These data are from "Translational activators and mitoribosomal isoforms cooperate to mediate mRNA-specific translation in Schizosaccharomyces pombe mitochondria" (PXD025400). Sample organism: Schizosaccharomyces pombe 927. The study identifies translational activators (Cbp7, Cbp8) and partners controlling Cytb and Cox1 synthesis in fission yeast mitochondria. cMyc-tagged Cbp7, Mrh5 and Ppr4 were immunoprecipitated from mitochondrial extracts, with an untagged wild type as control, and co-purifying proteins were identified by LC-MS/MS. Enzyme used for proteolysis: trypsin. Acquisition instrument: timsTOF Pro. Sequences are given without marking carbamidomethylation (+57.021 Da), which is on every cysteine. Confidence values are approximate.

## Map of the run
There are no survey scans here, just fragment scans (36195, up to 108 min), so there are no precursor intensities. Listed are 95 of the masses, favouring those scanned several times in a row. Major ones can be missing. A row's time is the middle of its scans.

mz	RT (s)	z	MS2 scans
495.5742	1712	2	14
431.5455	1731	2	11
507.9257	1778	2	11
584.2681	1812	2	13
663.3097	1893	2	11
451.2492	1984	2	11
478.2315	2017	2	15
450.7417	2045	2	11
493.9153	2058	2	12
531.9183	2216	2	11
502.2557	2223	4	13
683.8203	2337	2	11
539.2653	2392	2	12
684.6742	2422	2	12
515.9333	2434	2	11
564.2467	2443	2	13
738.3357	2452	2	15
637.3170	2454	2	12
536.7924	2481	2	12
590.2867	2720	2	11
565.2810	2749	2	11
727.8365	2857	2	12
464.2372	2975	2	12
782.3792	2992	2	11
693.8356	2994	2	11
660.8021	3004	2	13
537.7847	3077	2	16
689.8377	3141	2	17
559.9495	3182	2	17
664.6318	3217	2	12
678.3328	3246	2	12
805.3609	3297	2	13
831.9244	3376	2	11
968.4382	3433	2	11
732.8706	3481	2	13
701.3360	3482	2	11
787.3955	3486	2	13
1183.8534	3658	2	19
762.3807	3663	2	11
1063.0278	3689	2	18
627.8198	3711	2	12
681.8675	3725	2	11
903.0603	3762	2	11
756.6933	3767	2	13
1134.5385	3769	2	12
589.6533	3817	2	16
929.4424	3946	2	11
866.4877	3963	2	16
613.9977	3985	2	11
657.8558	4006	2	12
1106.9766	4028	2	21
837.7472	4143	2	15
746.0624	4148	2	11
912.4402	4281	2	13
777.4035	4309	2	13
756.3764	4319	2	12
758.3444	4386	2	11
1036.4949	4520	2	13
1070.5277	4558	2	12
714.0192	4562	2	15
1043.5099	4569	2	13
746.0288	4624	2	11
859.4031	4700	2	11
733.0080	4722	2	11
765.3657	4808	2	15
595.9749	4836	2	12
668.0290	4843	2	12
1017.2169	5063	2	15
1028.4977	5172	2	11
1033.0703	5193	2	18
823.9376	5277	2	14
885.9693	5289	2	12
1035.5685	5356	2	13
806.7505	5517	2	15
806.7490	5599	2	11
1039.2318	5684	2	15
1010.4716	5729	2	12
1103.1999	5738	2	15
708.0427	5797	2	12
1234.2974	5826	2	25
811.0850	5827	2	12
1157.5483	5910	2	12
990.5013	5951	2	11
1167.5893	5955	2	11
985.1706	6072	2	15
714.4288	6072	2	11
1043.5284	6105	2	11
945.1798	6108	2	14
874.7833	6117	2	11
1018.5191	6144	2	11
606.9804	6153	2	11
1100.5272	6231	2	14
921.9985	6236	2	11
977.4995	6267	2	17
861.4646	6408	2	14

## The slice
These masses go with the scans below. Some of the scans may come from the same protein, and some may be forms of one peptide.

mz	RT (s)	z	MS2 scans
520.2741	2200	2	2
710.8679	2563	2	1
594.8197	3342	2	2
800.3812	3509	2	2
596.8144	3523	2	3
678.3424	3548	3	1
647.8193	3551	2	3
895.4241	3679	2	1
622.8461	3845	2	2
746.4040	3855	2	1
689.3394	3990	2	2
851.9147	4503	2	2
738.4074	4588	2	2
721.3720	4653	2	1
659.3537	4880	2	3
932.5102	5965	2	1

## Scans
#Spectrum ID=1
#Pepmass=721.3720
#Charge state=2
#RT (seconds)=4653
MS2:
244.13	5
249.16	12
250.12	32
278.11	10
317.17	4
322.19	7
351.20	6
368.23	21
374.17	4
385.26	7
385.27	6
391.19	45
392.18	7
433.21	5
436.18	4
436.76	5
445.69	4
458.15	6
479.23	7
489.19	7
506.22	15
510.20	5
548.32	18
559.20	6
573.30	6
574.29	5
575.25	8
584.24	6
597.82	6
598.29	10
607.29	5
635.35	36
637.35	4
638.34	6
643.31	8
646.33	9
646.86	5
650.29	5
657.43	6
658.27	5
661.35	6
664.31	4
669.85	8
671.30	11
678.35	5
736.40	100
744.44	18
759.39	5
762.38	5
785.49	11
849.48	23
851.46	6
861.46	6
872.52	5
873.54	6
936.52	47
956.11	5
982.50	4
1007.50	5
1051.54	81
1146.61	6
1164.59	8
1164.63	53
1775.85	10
Peaks accounted for:
  385.26 y3 +PIR
  548.32 y4 +Y
  635.35 y5 +S
  736.40 y6 +T
  849.48 y7 +I
  936.52 y8 +S
  1051.54 y9 +D
  1164.63 y10 +L
  278.11 b2 +NY
  391.19 b3 +L
  506.22 b4 +D
  368.23 y3-NH3
  1146.61 y10-H2O
  374.17 b3-NH3
  575.25 b5-H2O
  250.12 a2
  392.18 YLD internal
Match: NYLDSITSYPIR
Match confidence: 0.99
Protein: Alpha-amylase 1 (aah1, O74922)

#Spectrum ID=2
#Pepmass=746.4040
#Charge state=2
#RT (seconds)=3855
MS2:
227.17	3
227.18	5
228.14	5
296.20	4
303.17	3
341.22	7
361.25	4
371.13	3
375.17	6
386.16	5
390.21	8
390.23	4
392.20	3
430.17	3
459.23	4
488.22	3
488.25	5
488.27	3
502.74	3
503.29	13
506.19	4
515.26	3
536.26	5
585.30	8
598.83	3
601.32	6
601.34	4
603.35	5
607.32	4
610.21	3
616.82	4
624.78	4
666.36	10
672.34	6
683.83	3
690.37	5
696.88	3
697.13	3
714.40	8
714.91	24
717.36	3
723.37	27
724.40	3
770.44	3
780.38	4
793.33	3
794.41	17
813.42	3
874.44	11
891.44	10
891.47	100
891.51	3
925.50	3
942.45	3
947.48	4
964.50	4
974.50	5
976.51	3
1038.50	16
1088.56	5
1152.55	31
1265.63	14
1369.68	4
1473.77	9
Peaks accounted for:
  390.21 y3 +SQR
  503.29 y4 +I
  666.36 y5 +Y
  723.37 y6 +G
  794.41 y7 +A
  891.47 y8 +P
  1038.50 y9 +M[Oxidation]
  1152.55 y10 +N
  1265.63 y11 +I
  227.17 b2 +IL
  601.34 b5 +INM[Oxidation]
  874.44 y8-NH3
  974.50 y9-CH4SO
  714.40 prec-CH4SO^2+
  375.17 INM[Oxidation] internal
  430.17 NM[Oxidation]PA internal
  488.25 LINM[Oxidation] internal
Match: ILINM[Oxidation]PAGYISQR
Match confidence: 0.99
Protein: Putative 3-oxoacyl-[acyl-carrier-protein] synthase, mitochondrial (SPBC887.13c, O94297)

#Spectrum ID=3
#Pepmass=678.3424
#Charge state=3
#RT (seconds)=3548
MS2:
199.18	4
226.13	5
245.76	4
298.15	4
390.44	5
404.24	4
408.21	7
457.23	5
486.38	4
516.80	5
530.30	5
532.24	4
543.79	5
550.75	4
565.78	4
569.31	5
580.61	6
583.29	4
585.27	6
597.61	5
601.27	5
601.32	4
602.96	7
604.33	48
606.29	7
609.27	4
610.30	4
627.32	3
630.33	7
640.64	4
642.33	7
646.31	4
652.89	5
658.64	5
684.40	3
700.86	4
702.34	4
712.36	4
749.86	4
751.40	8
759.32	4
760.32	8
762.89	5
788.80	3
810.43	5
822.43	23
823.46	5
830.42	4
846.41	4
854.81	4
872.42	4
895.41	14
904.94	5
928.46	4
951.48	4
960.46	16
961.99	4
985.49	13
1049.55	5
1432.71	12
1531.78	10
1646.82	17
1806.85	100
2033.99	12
Peaks accounted for:
  408.21 y4
  604.33 y6 +PV
  751.40 y7 +F
  822.43 y8 +A
  951.48 y9 +E
  1432.71 y13
  1531.78 y14 +V
  1646.82 y15 +D
  1806.85 y16 +C
  960.46 y17^2+ +L
  985.49 b8
  606.29 b10^2+ +PE
  895.41 y16-NH3^2+
  583.29 b5-H2O
  199.18 a2
Match: LLCDVNRNPEAFPVSSSK
Match confidence: 0.99
Protein: Putative 3-oxoacyl-[acyl-carrier-protein] synthase, mitochondrial (SPBC887.13c, O94297)

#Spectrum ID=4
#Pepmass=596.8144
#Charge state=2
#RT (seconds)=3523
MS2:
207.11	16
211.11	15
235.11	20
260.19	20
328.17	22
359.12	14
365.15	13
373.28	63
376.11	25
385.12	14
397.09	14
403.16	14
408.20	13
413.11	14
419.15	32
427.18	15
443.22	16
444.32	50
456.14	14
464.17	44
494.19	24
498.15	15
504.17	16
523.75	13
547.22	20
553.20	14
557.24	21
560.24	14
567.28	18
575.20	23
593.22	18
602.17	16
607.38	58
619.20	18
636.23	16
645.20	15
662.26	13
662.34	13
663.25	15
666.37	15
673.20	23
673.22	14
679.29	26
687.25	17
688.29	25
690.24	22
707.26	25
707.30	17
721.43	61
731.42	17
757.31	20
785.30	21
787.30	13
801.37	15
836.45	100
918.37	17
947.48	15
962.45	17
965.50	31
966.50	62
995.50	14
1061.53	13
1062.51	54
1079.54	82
Peaks accounted for:
  260.19 y2 +LK
  373.28 y3 +L
  444.32 y4 +A
  607.38 y5 +Y
  721.43 y6 +N
  836.45 y7 +D
  965.50 y8 +E
  1079.54 y9 +N
  947.48 y8-H2O
  1061.53 y9-H2O
  1062.51 y9-NH3
  211.11 b2-NH3
  359.12 NED internal
Match: LNEDNYALLK
Match confidence: 0.99
Protein: V-type proton ATPase subunit H (vma13, O14265)

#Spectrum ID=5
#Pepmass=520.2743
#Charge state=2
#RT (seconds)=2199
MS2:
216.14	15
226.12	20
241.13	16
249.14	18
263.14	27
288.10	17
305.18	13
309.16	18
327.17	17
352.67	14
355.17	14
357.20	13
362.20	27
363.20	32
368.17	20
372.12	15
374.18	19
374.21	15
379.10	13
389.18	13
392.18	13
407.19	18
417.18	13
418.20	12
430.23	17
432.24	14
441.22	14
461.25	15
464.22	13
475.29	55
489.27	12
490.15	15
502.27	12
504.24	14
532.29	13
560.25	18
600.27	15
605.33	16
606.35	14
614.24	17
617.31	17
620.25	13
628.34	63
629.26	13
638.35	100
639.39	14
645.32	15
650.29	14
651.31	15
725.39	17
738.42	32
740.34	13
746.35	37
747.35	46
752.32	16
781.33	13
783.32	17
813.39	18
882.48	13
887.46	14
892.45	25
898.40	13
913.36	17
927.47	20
Peaks accounted for:
  362.20 y3 +SQK
  475.29 y4 +L
  638.35 y5 +Y
  432.24 y8-H2O^2+
Match: GTGSVYLSQK
Match confidence: 0.90
Protein: Signal recognition particle subunit srp14 (srp14, Q9P372)

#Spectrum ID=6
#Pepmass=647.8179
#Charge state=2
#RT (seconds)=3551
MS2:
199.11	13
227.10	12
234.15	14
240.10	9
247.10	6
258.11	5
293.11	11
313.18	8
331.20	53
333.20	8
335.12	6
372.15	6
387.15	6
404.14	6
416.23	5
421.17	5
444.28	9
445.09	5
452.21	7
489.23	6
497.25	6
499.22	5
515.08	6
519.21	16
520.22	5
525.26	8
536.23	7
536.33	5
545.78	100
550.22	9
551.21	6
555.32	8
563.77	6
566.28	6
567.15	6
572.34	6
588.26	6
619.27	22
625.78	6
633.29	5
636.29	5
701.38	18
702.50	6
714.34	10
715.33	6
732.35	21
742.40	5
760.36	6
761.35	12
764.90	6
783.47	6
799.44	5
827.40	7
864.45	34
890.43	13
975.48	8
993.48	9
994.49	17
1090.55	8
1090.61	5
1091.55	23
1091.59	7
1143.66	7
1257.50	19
Peaks accounted for:
  234.15 y2 +SK
  331.20 y3 +P
  444.28 y4 +I
  572.34 y5 +Q
  701.38 y6 +E
  864.45 y7 +Y
  993.48 y8 +E
  497.25 y8^2+
  1090.55 y9 +P
  545.78 y9^2+
  313.18 y3-H2O
  555.32 y5-NH3
  975.48 y8-H2O
  519.21 PEYE internal
Match: GFPEYEQIPSK
Match confidence: 0.99
Protein: Putative 3-oxoacyl-[acyl-carrier-protein] synthase, mitochondrial (SPBC887.13c, O94297)

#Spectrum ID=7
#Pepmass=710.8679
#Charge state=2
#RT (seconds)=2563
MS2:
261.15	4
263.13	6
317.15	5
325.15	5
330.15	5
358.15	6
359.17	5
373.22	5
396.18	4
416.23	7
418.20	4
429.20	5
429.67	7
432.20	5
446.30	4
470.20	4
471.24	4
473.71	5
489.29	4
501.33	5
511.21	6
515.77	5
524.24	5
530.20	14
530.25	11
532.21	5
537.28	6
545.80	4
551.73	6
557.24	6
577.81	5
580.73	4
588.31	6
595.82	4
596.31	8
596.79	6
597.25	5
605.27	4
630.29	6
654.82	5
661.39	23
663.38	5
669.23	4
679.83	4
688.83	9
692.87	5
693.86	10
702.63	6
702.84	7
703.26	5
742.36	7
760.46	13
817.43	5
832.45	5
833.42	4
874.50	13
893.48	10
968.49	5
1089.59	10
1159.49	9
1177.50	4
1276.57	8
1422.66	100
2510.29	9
Peaks accounted for:
  446.30 y4
  661.39 y6 +SQ
  760.46 y7 +V
  874.50 y8 +N
  1089.59 y10 +SQ
  595.82 y11^2+ +T
Match: TETSQNVSQLSVK
Match confidence: 0.90
Protein: DUF1769 family protein duc1 (duc1, O74504)

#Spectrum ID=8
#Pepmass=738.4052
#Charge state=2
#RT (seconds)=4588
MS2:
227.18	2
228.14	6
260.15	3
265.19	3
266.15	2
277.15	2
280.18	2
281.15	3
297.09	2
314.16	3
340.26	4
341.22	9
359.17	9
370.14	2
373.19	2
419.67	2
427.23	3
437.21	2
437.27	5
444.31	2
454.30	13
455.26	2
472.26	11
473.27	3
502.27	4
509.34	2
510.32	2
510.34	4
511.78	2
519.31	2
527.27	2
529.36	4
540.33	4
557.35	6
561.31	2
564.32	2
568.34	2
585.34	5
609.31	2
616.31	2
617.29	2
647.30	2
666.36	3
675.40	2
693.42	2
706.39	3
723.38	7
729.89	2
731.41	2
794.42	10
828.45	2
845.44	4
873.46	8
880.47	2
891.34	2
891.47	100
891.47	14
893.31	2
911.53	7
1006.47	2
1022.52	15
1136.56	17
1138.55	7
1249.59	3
Compared with scan 2, this peptide measures about 16.00 Da lighter. Shared peaks include scan 2's b2, y5, y6, y7 and y8. Shifted by that mass: that scan's b5 to 585.34, y9 to 1022.52, y10 to 1136.56.
Peaks accounted for:
  666.36 y5
  723.38 y6 +G
  794.42 y7 +A
  891.47 y8 +P
  1022.52 y9 +M
  1136.56 y10 +N
  227.18 b2 +IL
  340.26 b3 +I
  454.30 b4 +N
  585.34 b5 +M
  373.19 y3-NH3
  873.46 y8-H2O
  616.31 y11-H2O^2+
  437.27 b4-NH3
  557.35 a5
  729.89 prec-NH3^2+
  228.14 IN internal
  277.15 YI internal
  341.22 LIN internal
  359.17 INM internal
  472.26 LINM internal
  502.27 PAGYI internal
Match: ILINMPAGYISQR
Match confidence: 0.99
Protein: Putative 3-oxoacyl-[acyl-carrier-protein] synthase, mitochondrial (SPBC887.13c, O94297)

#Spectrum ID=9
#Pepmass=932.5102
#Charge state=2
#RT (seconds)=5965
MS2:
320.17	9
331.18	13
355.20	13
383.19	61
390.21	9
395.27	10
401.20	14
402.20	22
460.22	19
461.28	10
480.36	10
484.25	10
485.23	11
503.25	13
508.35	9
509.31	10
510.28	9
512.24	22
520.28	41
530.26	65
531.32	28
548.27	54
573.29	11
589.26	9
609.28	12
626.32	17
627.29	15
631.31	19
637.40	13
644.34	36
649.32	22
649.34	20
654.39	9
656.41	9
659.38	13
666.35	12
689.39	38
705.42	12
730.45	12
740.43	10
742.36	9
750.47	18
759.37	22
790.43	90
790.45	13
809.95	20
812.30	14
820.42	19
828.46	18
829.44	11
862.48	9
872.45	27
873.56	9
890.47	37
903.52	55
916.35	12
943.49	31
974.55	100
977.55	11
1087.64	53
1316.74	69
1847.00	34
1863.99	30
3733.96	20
Peaks accounted for:
  531.32 y5
  689.39 y7 +SA
  790.43 y8 +T
  903.52 y9 +L
  974.55 y10 +A
  1087.64 y11 +L
  1316.74 y13 +TQ
  401.20 b4
  548.27 b5 +F
  649.32 b6 +T
  890.47 b8 +QL
  809.95 y16-NH3^2+
  383.19 b4-H2O
  530.26 b5-H2O
  631.31 b6-H2O
  759.37 b7-H2O
  872.45 b8-H2O
  943.49 b9-H2O
  520.28 a5
Match: EVATFTQLALTSAAEALK
Match confidence: 0.99
Protein: Putative 3-oxoacyl-[acyl-carrier-protein] synthase, mitochondrial (SPBC887.13c, O94297)

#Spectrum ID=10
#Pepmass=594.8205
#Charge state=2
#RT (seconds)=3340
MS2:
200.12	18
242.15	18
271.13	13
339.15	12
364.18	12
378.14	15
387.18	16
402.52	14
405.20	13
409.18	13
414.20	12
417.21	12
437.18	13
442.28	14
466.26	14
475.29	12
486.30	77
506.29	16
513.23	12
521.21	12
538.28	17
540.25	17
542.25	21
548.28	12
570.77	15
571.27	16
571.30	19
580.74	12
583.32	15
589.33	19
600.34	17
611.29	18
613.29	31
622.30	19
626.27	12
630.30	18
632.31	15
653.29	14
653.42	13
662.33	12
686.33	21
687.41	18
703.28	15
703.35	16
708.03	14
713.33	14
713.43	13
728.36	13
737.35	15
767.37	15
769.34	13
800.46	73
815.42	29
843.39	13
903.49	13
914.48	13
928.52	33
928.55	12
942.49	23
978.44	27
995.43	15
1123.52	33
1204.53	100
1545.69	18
Peaks accounted for:
  486.30 y4
  600.34 y5 +N
  713.43 y6 +L
  800.46 y7 +S
  928.52 y8 +Q
  538.28 y9^2+ +M[Oxidation]
  703.35 b6
  583.32 y5-NH3
Match: LM[Oxidation]QSLNPLTR
Match confidence: 0.95
Protein: V-type proton ATPase subunit H (vma13, O14265)

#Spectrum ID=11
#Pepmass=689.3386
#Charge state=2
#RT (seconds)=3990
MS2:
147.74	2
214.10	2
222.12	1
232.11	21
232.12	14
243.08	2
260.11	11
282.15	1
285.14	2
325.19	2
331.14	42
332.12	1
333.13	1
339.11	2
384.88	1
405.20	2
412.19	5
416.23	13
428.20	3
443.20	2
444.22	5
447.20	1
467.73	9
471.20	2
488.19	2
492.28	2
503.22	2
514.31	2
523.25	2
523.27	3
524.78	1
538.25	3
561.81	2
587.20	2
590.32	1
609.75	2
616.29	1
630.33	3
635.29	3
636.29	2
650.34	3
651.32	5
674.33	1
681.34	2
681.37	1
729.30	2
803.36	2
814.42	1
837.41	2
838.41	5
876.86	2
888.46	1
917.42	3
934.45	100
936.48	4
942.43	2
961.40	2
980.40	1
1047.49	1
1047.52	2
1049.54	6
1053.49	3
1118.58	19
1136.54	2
Peaks accounted for:
  523.27 y4
  651.32 y5 +Q
  837.41 y6 +W
  934.45 y7 +P
  467.73 y7^2+
  1047.52 y8 +I
  1118.58 y9 +A
  260.11 b2 +CV
  331.14 b3 +A
  444.22 b4 +I
  917.42 y7-NH3
  232.11 a2
  416.23 a4
Match: CVAIPWQGYQR
Match confidence: 0.99
Protein: V-type proton ATPase subunit H (vma13, O14265)

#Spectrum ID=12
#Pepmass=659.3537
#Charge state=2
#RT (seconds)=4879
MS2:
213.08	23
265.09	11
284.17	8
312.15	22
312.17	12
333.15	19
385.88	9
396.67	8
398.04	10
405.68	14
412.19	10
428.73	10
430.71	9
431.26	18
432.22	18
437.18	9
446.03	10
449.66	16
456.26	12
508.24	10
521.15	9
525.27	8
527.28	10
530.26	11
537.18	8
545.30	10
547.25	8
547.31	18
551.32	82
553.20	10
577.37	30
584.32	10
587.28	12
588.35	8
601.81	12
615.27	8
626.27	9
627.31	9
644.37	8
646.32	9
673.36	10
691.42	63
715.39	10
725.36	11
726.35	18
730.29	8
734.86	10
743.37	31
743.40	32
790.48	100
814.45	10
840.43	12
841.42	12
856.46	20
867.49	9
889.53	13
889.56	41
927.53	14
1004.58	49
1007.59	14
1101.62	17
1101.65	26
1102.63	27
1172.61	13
Peaks accounted for:
  577.37 y5
  691.42 y6 +N
  790.48 y7 +V
  889.56 y8 +V
  1004.58 y9 +D
  1101.62 y10 +P
  551.32 y10^2+
  312.15 PDV internal
  333.15 NFA internal
  431.26 FALV internal
  432.22 VNFA internal
  525.27 PDVVN internal
Match: DTPDVVNFALVK
Match confidence: 0.99
Protein: V-type proton ATPase subunit H (vma13, O14265)

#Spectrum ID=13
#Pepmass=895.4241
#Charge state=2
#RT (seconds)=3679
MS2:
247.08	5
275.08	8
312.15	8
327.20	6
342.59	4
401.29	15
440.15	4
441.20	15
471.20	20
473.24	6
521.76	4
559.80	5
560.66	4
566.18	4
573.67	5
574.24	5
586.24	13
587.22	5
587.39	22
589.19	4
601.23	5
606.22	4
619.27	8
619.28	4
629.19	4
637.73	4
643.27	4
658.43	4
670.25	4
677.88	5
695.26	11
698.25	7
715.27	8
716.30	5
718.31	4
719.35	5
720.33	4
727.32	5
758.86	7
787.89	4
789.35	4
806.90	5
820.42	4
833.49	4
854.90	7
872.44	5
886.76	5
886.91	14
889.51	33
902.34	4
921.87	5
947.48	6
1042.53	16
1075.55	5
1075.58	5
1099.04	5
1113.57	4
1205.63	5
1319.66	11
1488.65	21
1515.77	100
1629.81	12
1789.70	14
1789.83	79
Peaks accounted for:
  401.29 y3 +LIR
  587.39 y5 +SV
  658.43 y6 +A
  889.51 y9 +GSS
  1075.58 y11 +GE
  1319.66 y13 +DE
  1515.77 y15 +PV
  1629.81 y16 +N
  275.08 b2 +CN
  471.20 b4 +PV
  586.24 b5 +D
  715.27 b6 +E
  806.90 y16-NH3^2+
  698.25 b6-NH3
  886.91 prec-NH3^2+
  1789.83 prec
  441.20 PVDE internal
Match: CNPVDEGEGSSASVLIR
Match confidence: 0.99
Protein: Signal recognition particle subunit srp14 (srp14, Q9P372)

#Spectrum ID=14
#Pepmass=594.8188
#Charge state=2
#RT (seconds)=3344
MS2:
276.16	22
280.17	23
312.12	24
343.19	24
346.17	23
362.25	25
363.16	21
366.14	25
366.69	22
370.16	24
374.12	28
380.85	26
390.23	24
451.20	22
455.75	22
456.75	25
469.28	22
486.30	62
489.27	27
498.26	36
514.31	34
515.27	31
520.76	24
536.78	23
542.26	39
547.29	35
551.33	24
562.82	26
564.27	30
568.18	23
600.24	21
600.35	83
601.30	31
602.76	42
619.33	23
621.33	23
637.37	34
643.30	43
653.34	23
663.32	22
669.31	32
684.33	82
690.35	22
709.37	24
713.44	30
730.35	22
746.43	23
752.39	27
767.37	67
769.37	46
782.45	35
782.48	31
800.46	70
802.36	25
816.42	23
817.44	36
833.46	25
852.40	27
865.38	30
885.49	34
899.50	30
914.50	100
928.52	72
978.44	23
The same precursor as scan 10 and at about the same time. Recurring here: that scan's y4, y5, y6, y7 and y8.
Peaks accounted for:
  486.30 y4
  600.35 y5 +N
  713.44 y6 +L
  800.46 y7 +S
  928.52 y8 +Q
  469.28 y4-NH3
  782.45 y7-H2O
  455.75 y8-H2O^2+
  562.82 prec-CH4SO^2+
Match: LM[Oxidation]QSLNPLTR
Match confidence: 0.85
Protein: V-type proton ATPase subunit H (vma13, O14265)

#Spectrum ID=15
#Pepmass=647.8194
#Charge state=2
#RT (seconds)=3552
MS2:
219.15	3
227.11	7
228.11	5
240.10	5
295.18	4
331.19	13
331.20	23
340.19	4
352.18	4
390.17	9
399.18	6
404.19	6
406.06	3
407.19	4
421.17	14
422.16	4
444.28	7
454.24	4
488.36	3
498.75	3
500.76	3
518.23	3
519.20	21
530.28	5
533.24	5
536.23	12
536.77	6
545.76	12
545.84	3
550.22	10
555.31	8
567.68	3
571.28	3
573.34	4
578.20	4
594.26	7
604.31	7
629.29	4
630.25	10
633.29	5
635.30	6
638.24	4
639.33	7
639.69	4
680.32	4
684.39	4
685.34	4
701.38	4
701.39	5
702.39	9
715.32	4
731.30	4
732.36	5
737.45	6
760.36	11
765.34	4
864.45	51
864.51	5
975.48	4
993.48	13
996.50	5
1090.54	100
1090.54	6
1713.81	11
Same precursor as scan 6 and at about the same time. Shared peaks include scan 6's y3, y4, y6, y7, y8 and y9.
Peaks accounted for:
  331.20 y3 +PSK
  444.28 y4 +I
  701.38 y6 +EQ
  864.45 y7 +Y
  993.48 y8 +E
  1090.54 y9 +P
  594.26 b5
  555.31 y5-NH3
  975.48 y8-H2O
  536.77 y9-H2O^2+
  390.17 PEY internal
  421.17 YEQ internal
  422.16 EYE internal
  550.22 EYEQ internal
Match: GFPEYEQIPSK
Match confidence: 0.99
Protein: Putative 3-oxoacyl-[acyl-carrier-protein] synthase, mitochondrial (SPBC887.13c, O94297)

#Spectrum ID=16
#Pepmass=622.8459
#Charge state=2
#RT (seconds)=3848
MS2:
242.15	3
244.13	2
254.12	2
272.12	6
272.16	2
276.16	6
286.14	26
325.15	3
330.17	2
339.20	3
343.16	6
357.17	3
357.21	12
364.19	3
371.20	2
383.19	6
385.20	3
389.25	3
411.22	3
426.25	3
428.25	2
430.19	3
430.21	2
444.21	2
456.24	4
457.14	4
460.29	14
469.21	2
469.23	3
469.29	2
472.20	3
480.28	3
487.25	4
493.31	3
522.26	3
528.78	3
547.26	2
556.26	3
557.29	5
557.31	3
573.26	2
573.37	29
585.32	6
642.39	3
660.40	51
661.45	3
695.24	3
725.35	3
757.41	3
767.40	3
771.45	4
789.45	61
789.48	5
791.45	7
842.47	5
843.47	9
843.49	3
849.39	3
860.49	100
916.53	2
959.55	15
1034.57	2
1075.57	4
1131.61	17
Peaks accounted for:
  276.16 y2 +TR
  389.25 y3 +I
  460.29 y4 +A
  573.37 y5 +I
  660.40 y6 +S
  789.45 y7 +E
  860.49 y8 +A
  959.55 y9 +V
  480.28 y9^2+
  1131.61 y11 +GD
  286.14 b3 +LGD
  385.20 b4 +V
  456.24 b5 +A
  642.39 y6-H2O
  771.45 y7-H2O
  842.47 y8-H2O
  843.47 y8-NH3
  528.78 y10-H2O^2+
  557.31 y11-H2O^2+
  767.40 b8-H2O
  357.21 a4
  272.12 GDV internal
  272.16 SIA internal
  330.17 ESI internal
  343.16 GDVA internal
Match: LGDVAESIAITR
Match confidence: 0.99
Protein: Putative 3-oxoacyl-[acyl-carrier-protein] synthase, mitochondrial (SPBC887.13c, O94297)

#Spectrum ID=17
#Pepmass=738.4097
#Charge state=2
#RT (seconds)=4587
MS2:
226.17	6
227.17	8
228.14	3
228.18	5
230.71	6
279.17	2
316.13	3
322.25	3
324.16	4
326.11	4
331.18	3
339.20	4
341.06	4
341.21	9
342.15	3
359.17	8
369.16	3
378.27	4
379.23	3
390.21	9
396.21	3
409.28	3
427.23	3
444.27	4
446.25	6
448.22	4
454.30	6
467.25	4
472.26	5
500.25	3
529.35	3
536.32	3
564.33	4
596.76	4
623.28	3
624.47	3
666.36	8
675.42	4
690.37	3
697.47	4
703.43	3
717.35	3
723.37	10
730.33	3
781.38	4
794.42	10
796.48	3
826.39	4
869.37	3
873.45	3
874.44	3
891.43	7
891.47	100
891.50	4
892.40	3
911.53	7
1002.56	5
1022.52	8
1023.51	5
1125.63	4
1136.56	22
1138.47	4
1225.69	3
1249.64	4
The same precursor as scan 8 and at about the same time. The peaks in common include that scan's b2, b4, y5, y6, y7, y8, y9 and y10.
Peaks accounted for:
  390.21 y3 +SQR
  666.36 y5 +YI
  723.37 y6 +G
  794.42 y7 +A
  891.47 y8 +P
  1022.52 y9 +M
  1136.56 y10 +N
  1249.64 y11 +I
  227.17 b2 +IL
  454.30 b4 +IN
  873.45 y8-H2O
  874.44 y8-NH3
  322.25 b3-H2O
  359.17 INM internal
  472.26 LINM internal
Match: ILINMPAGYISQR
Match confidence: 0.99
Protein: Putative 3-oxoacyl-[acyl-carrier-protein] synthase, mitochondrial (SPBC887.13c, O94297)

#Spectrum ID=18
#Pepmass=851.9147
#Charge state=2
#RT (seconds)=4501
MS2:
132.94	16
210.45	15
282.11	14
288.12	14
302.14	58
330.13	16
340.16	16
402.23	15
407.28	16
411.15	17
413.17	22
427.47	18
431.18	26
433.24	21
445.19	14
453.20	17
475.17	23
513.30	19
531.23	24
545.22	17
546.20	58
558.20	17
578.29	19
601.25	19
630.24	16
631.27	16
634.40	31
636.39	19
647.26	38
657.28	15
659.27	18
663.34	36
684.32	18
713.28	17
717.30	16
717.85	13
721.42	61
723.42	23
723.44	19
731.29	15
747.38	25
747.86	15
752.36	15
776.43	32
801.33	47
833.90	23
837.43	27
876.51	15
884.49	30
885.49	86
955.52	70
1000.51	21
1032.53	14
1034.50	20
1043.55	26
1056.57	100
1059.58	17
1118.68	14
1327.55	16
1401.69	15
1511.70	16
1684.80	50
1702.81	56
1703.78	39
Peaks accounted for:
  634.40 y5
  721.42 y6 +S
  884.49 y7 +Y
  955.52 y8 +A
  1056.57 y9 +T
  1401.69 y12 +EDT
  302.14 b3 +TAE
  431.18 b4 +E
  546.20 b5 +D
  647.26 b6 +T
  413.17 b4-H2O
  801.33 b8-H2O
  1702.81 prec
  330.13 AEE internal
Match: TAEEDTTAYSNLFLK
Match confidence: 0.99
Protein: V-type proton ATPase subunit H (vma13, O14265)

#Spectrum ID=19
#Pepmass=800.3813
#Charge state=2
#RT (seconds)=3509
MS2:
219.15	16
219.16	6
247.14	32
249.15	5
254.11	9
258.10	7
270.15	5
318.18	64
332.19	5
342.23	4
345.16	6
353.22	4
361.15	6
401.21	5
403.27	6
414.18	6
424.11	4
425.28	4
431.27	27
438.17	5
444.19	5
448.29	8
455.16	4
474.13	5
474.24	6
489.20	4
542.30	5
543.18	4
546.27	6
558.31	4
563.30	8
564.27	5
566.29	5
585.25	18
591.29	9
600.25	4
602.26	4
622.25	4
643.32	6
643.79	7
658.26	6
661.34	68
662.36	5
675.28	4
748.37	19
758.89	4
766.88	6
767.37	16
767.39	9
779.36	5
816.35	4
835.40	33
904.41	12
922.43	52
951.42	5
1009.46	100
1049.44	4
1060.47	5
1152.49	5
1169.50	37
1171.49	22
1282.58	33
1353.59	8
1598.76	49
Peaks accounted for:
  564.27 y5
  661.34 y6 +P
  748.37 y7 +S
  835.40 y8 +S
  922.43 y9 +S
  1009.46 y10 +S
  1169.50 y11 +C
  585.25 y11^2+
  1282.58 y12 +L
  1353.59 y13 +A
  247.14 b2 +VF
  318.18 b3 +A
  431.27 b4 +L
  591.29 b5 +C
  546.27 y5-H2O
  643.32 y6-H2O
  904.41 y9-H2O
  219.15 a2
  403.27 a4
  563.30 a5
  332.19 FAL internal
  345.16 ALC internal
  361.15 LCS internal
  444.19 PCSV internal
Match: VFALCSSSSPCSVAK
Match confidence: 0.99
Protein: V-type proton ATPase subunit H (vma13, O14265)

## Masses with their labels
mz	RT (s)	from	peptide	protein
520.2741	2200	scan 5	GTGSVYLSQK	srp14
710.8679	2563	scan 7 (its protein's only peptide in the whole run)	TETSQNVSQLSVK	duc1 (rests on one peptide)
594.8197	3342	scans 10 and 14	LM[Oxidation]QSLNPLTR	vma13
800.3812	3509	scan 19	VFALCSSSSPCSVAK	vma13
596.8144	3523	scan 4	LNEDNYALLK	vma13
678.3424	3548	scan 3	LLCDVNRNPEAFPVSSSK	SPBC887.13c
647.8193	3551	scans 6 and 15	GFPEYEQIPSK	SPBC887.13c
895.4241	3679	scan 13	CNPVDEGEGSSASVLIR	srp14
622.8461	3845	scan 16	LGDVAESIAITR	SPBC887.13c
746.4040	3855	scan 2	ILINM[Oxidation]PAGYISQR	SPBC887.13c
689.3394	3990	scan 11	CVAIPWQGYQR	vma13
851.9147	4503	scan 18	TAEEDTTAYSNLFLK	vma13
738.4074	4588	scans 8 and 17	ILINMPAGYISQR	SPBC887.13c
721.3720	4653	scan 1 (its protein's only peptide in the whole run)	NYLDSITSYPIR	aah1 (rests on one peptide)
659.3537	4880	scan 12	DTPDVVNFALVK	vma13
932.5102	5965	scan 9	EVATFTQLALTSAAEALK	SPBC887.13c

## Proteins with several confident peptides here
- Scans 2, 3, 6, 8, 9, 15, 16 and 17: 5 peptides of Putative 3-oxoacyl-[acyl-carrier-protein] synthase, mitochondrial (SPBC887.13c, O94297). These scans cover residues 38-48, 75-92, 144-156 and 317-346 of its 426 residues.
- Scans 4, 10, 11, 12, 14, 18 and 19: 6 peptides of V-type proton ATPase subunit H (vma13, O14265). These scans cover residues 33-43, 69-83, 89-100, 144-158, 170-179 and 362-371 of its 450 residues.
- Scans 5 and 13: 2 peptides of Signal recognition particle subunit srp14 (srp14, Q9P372). These scans cover residues 23-49 of its 106 residues.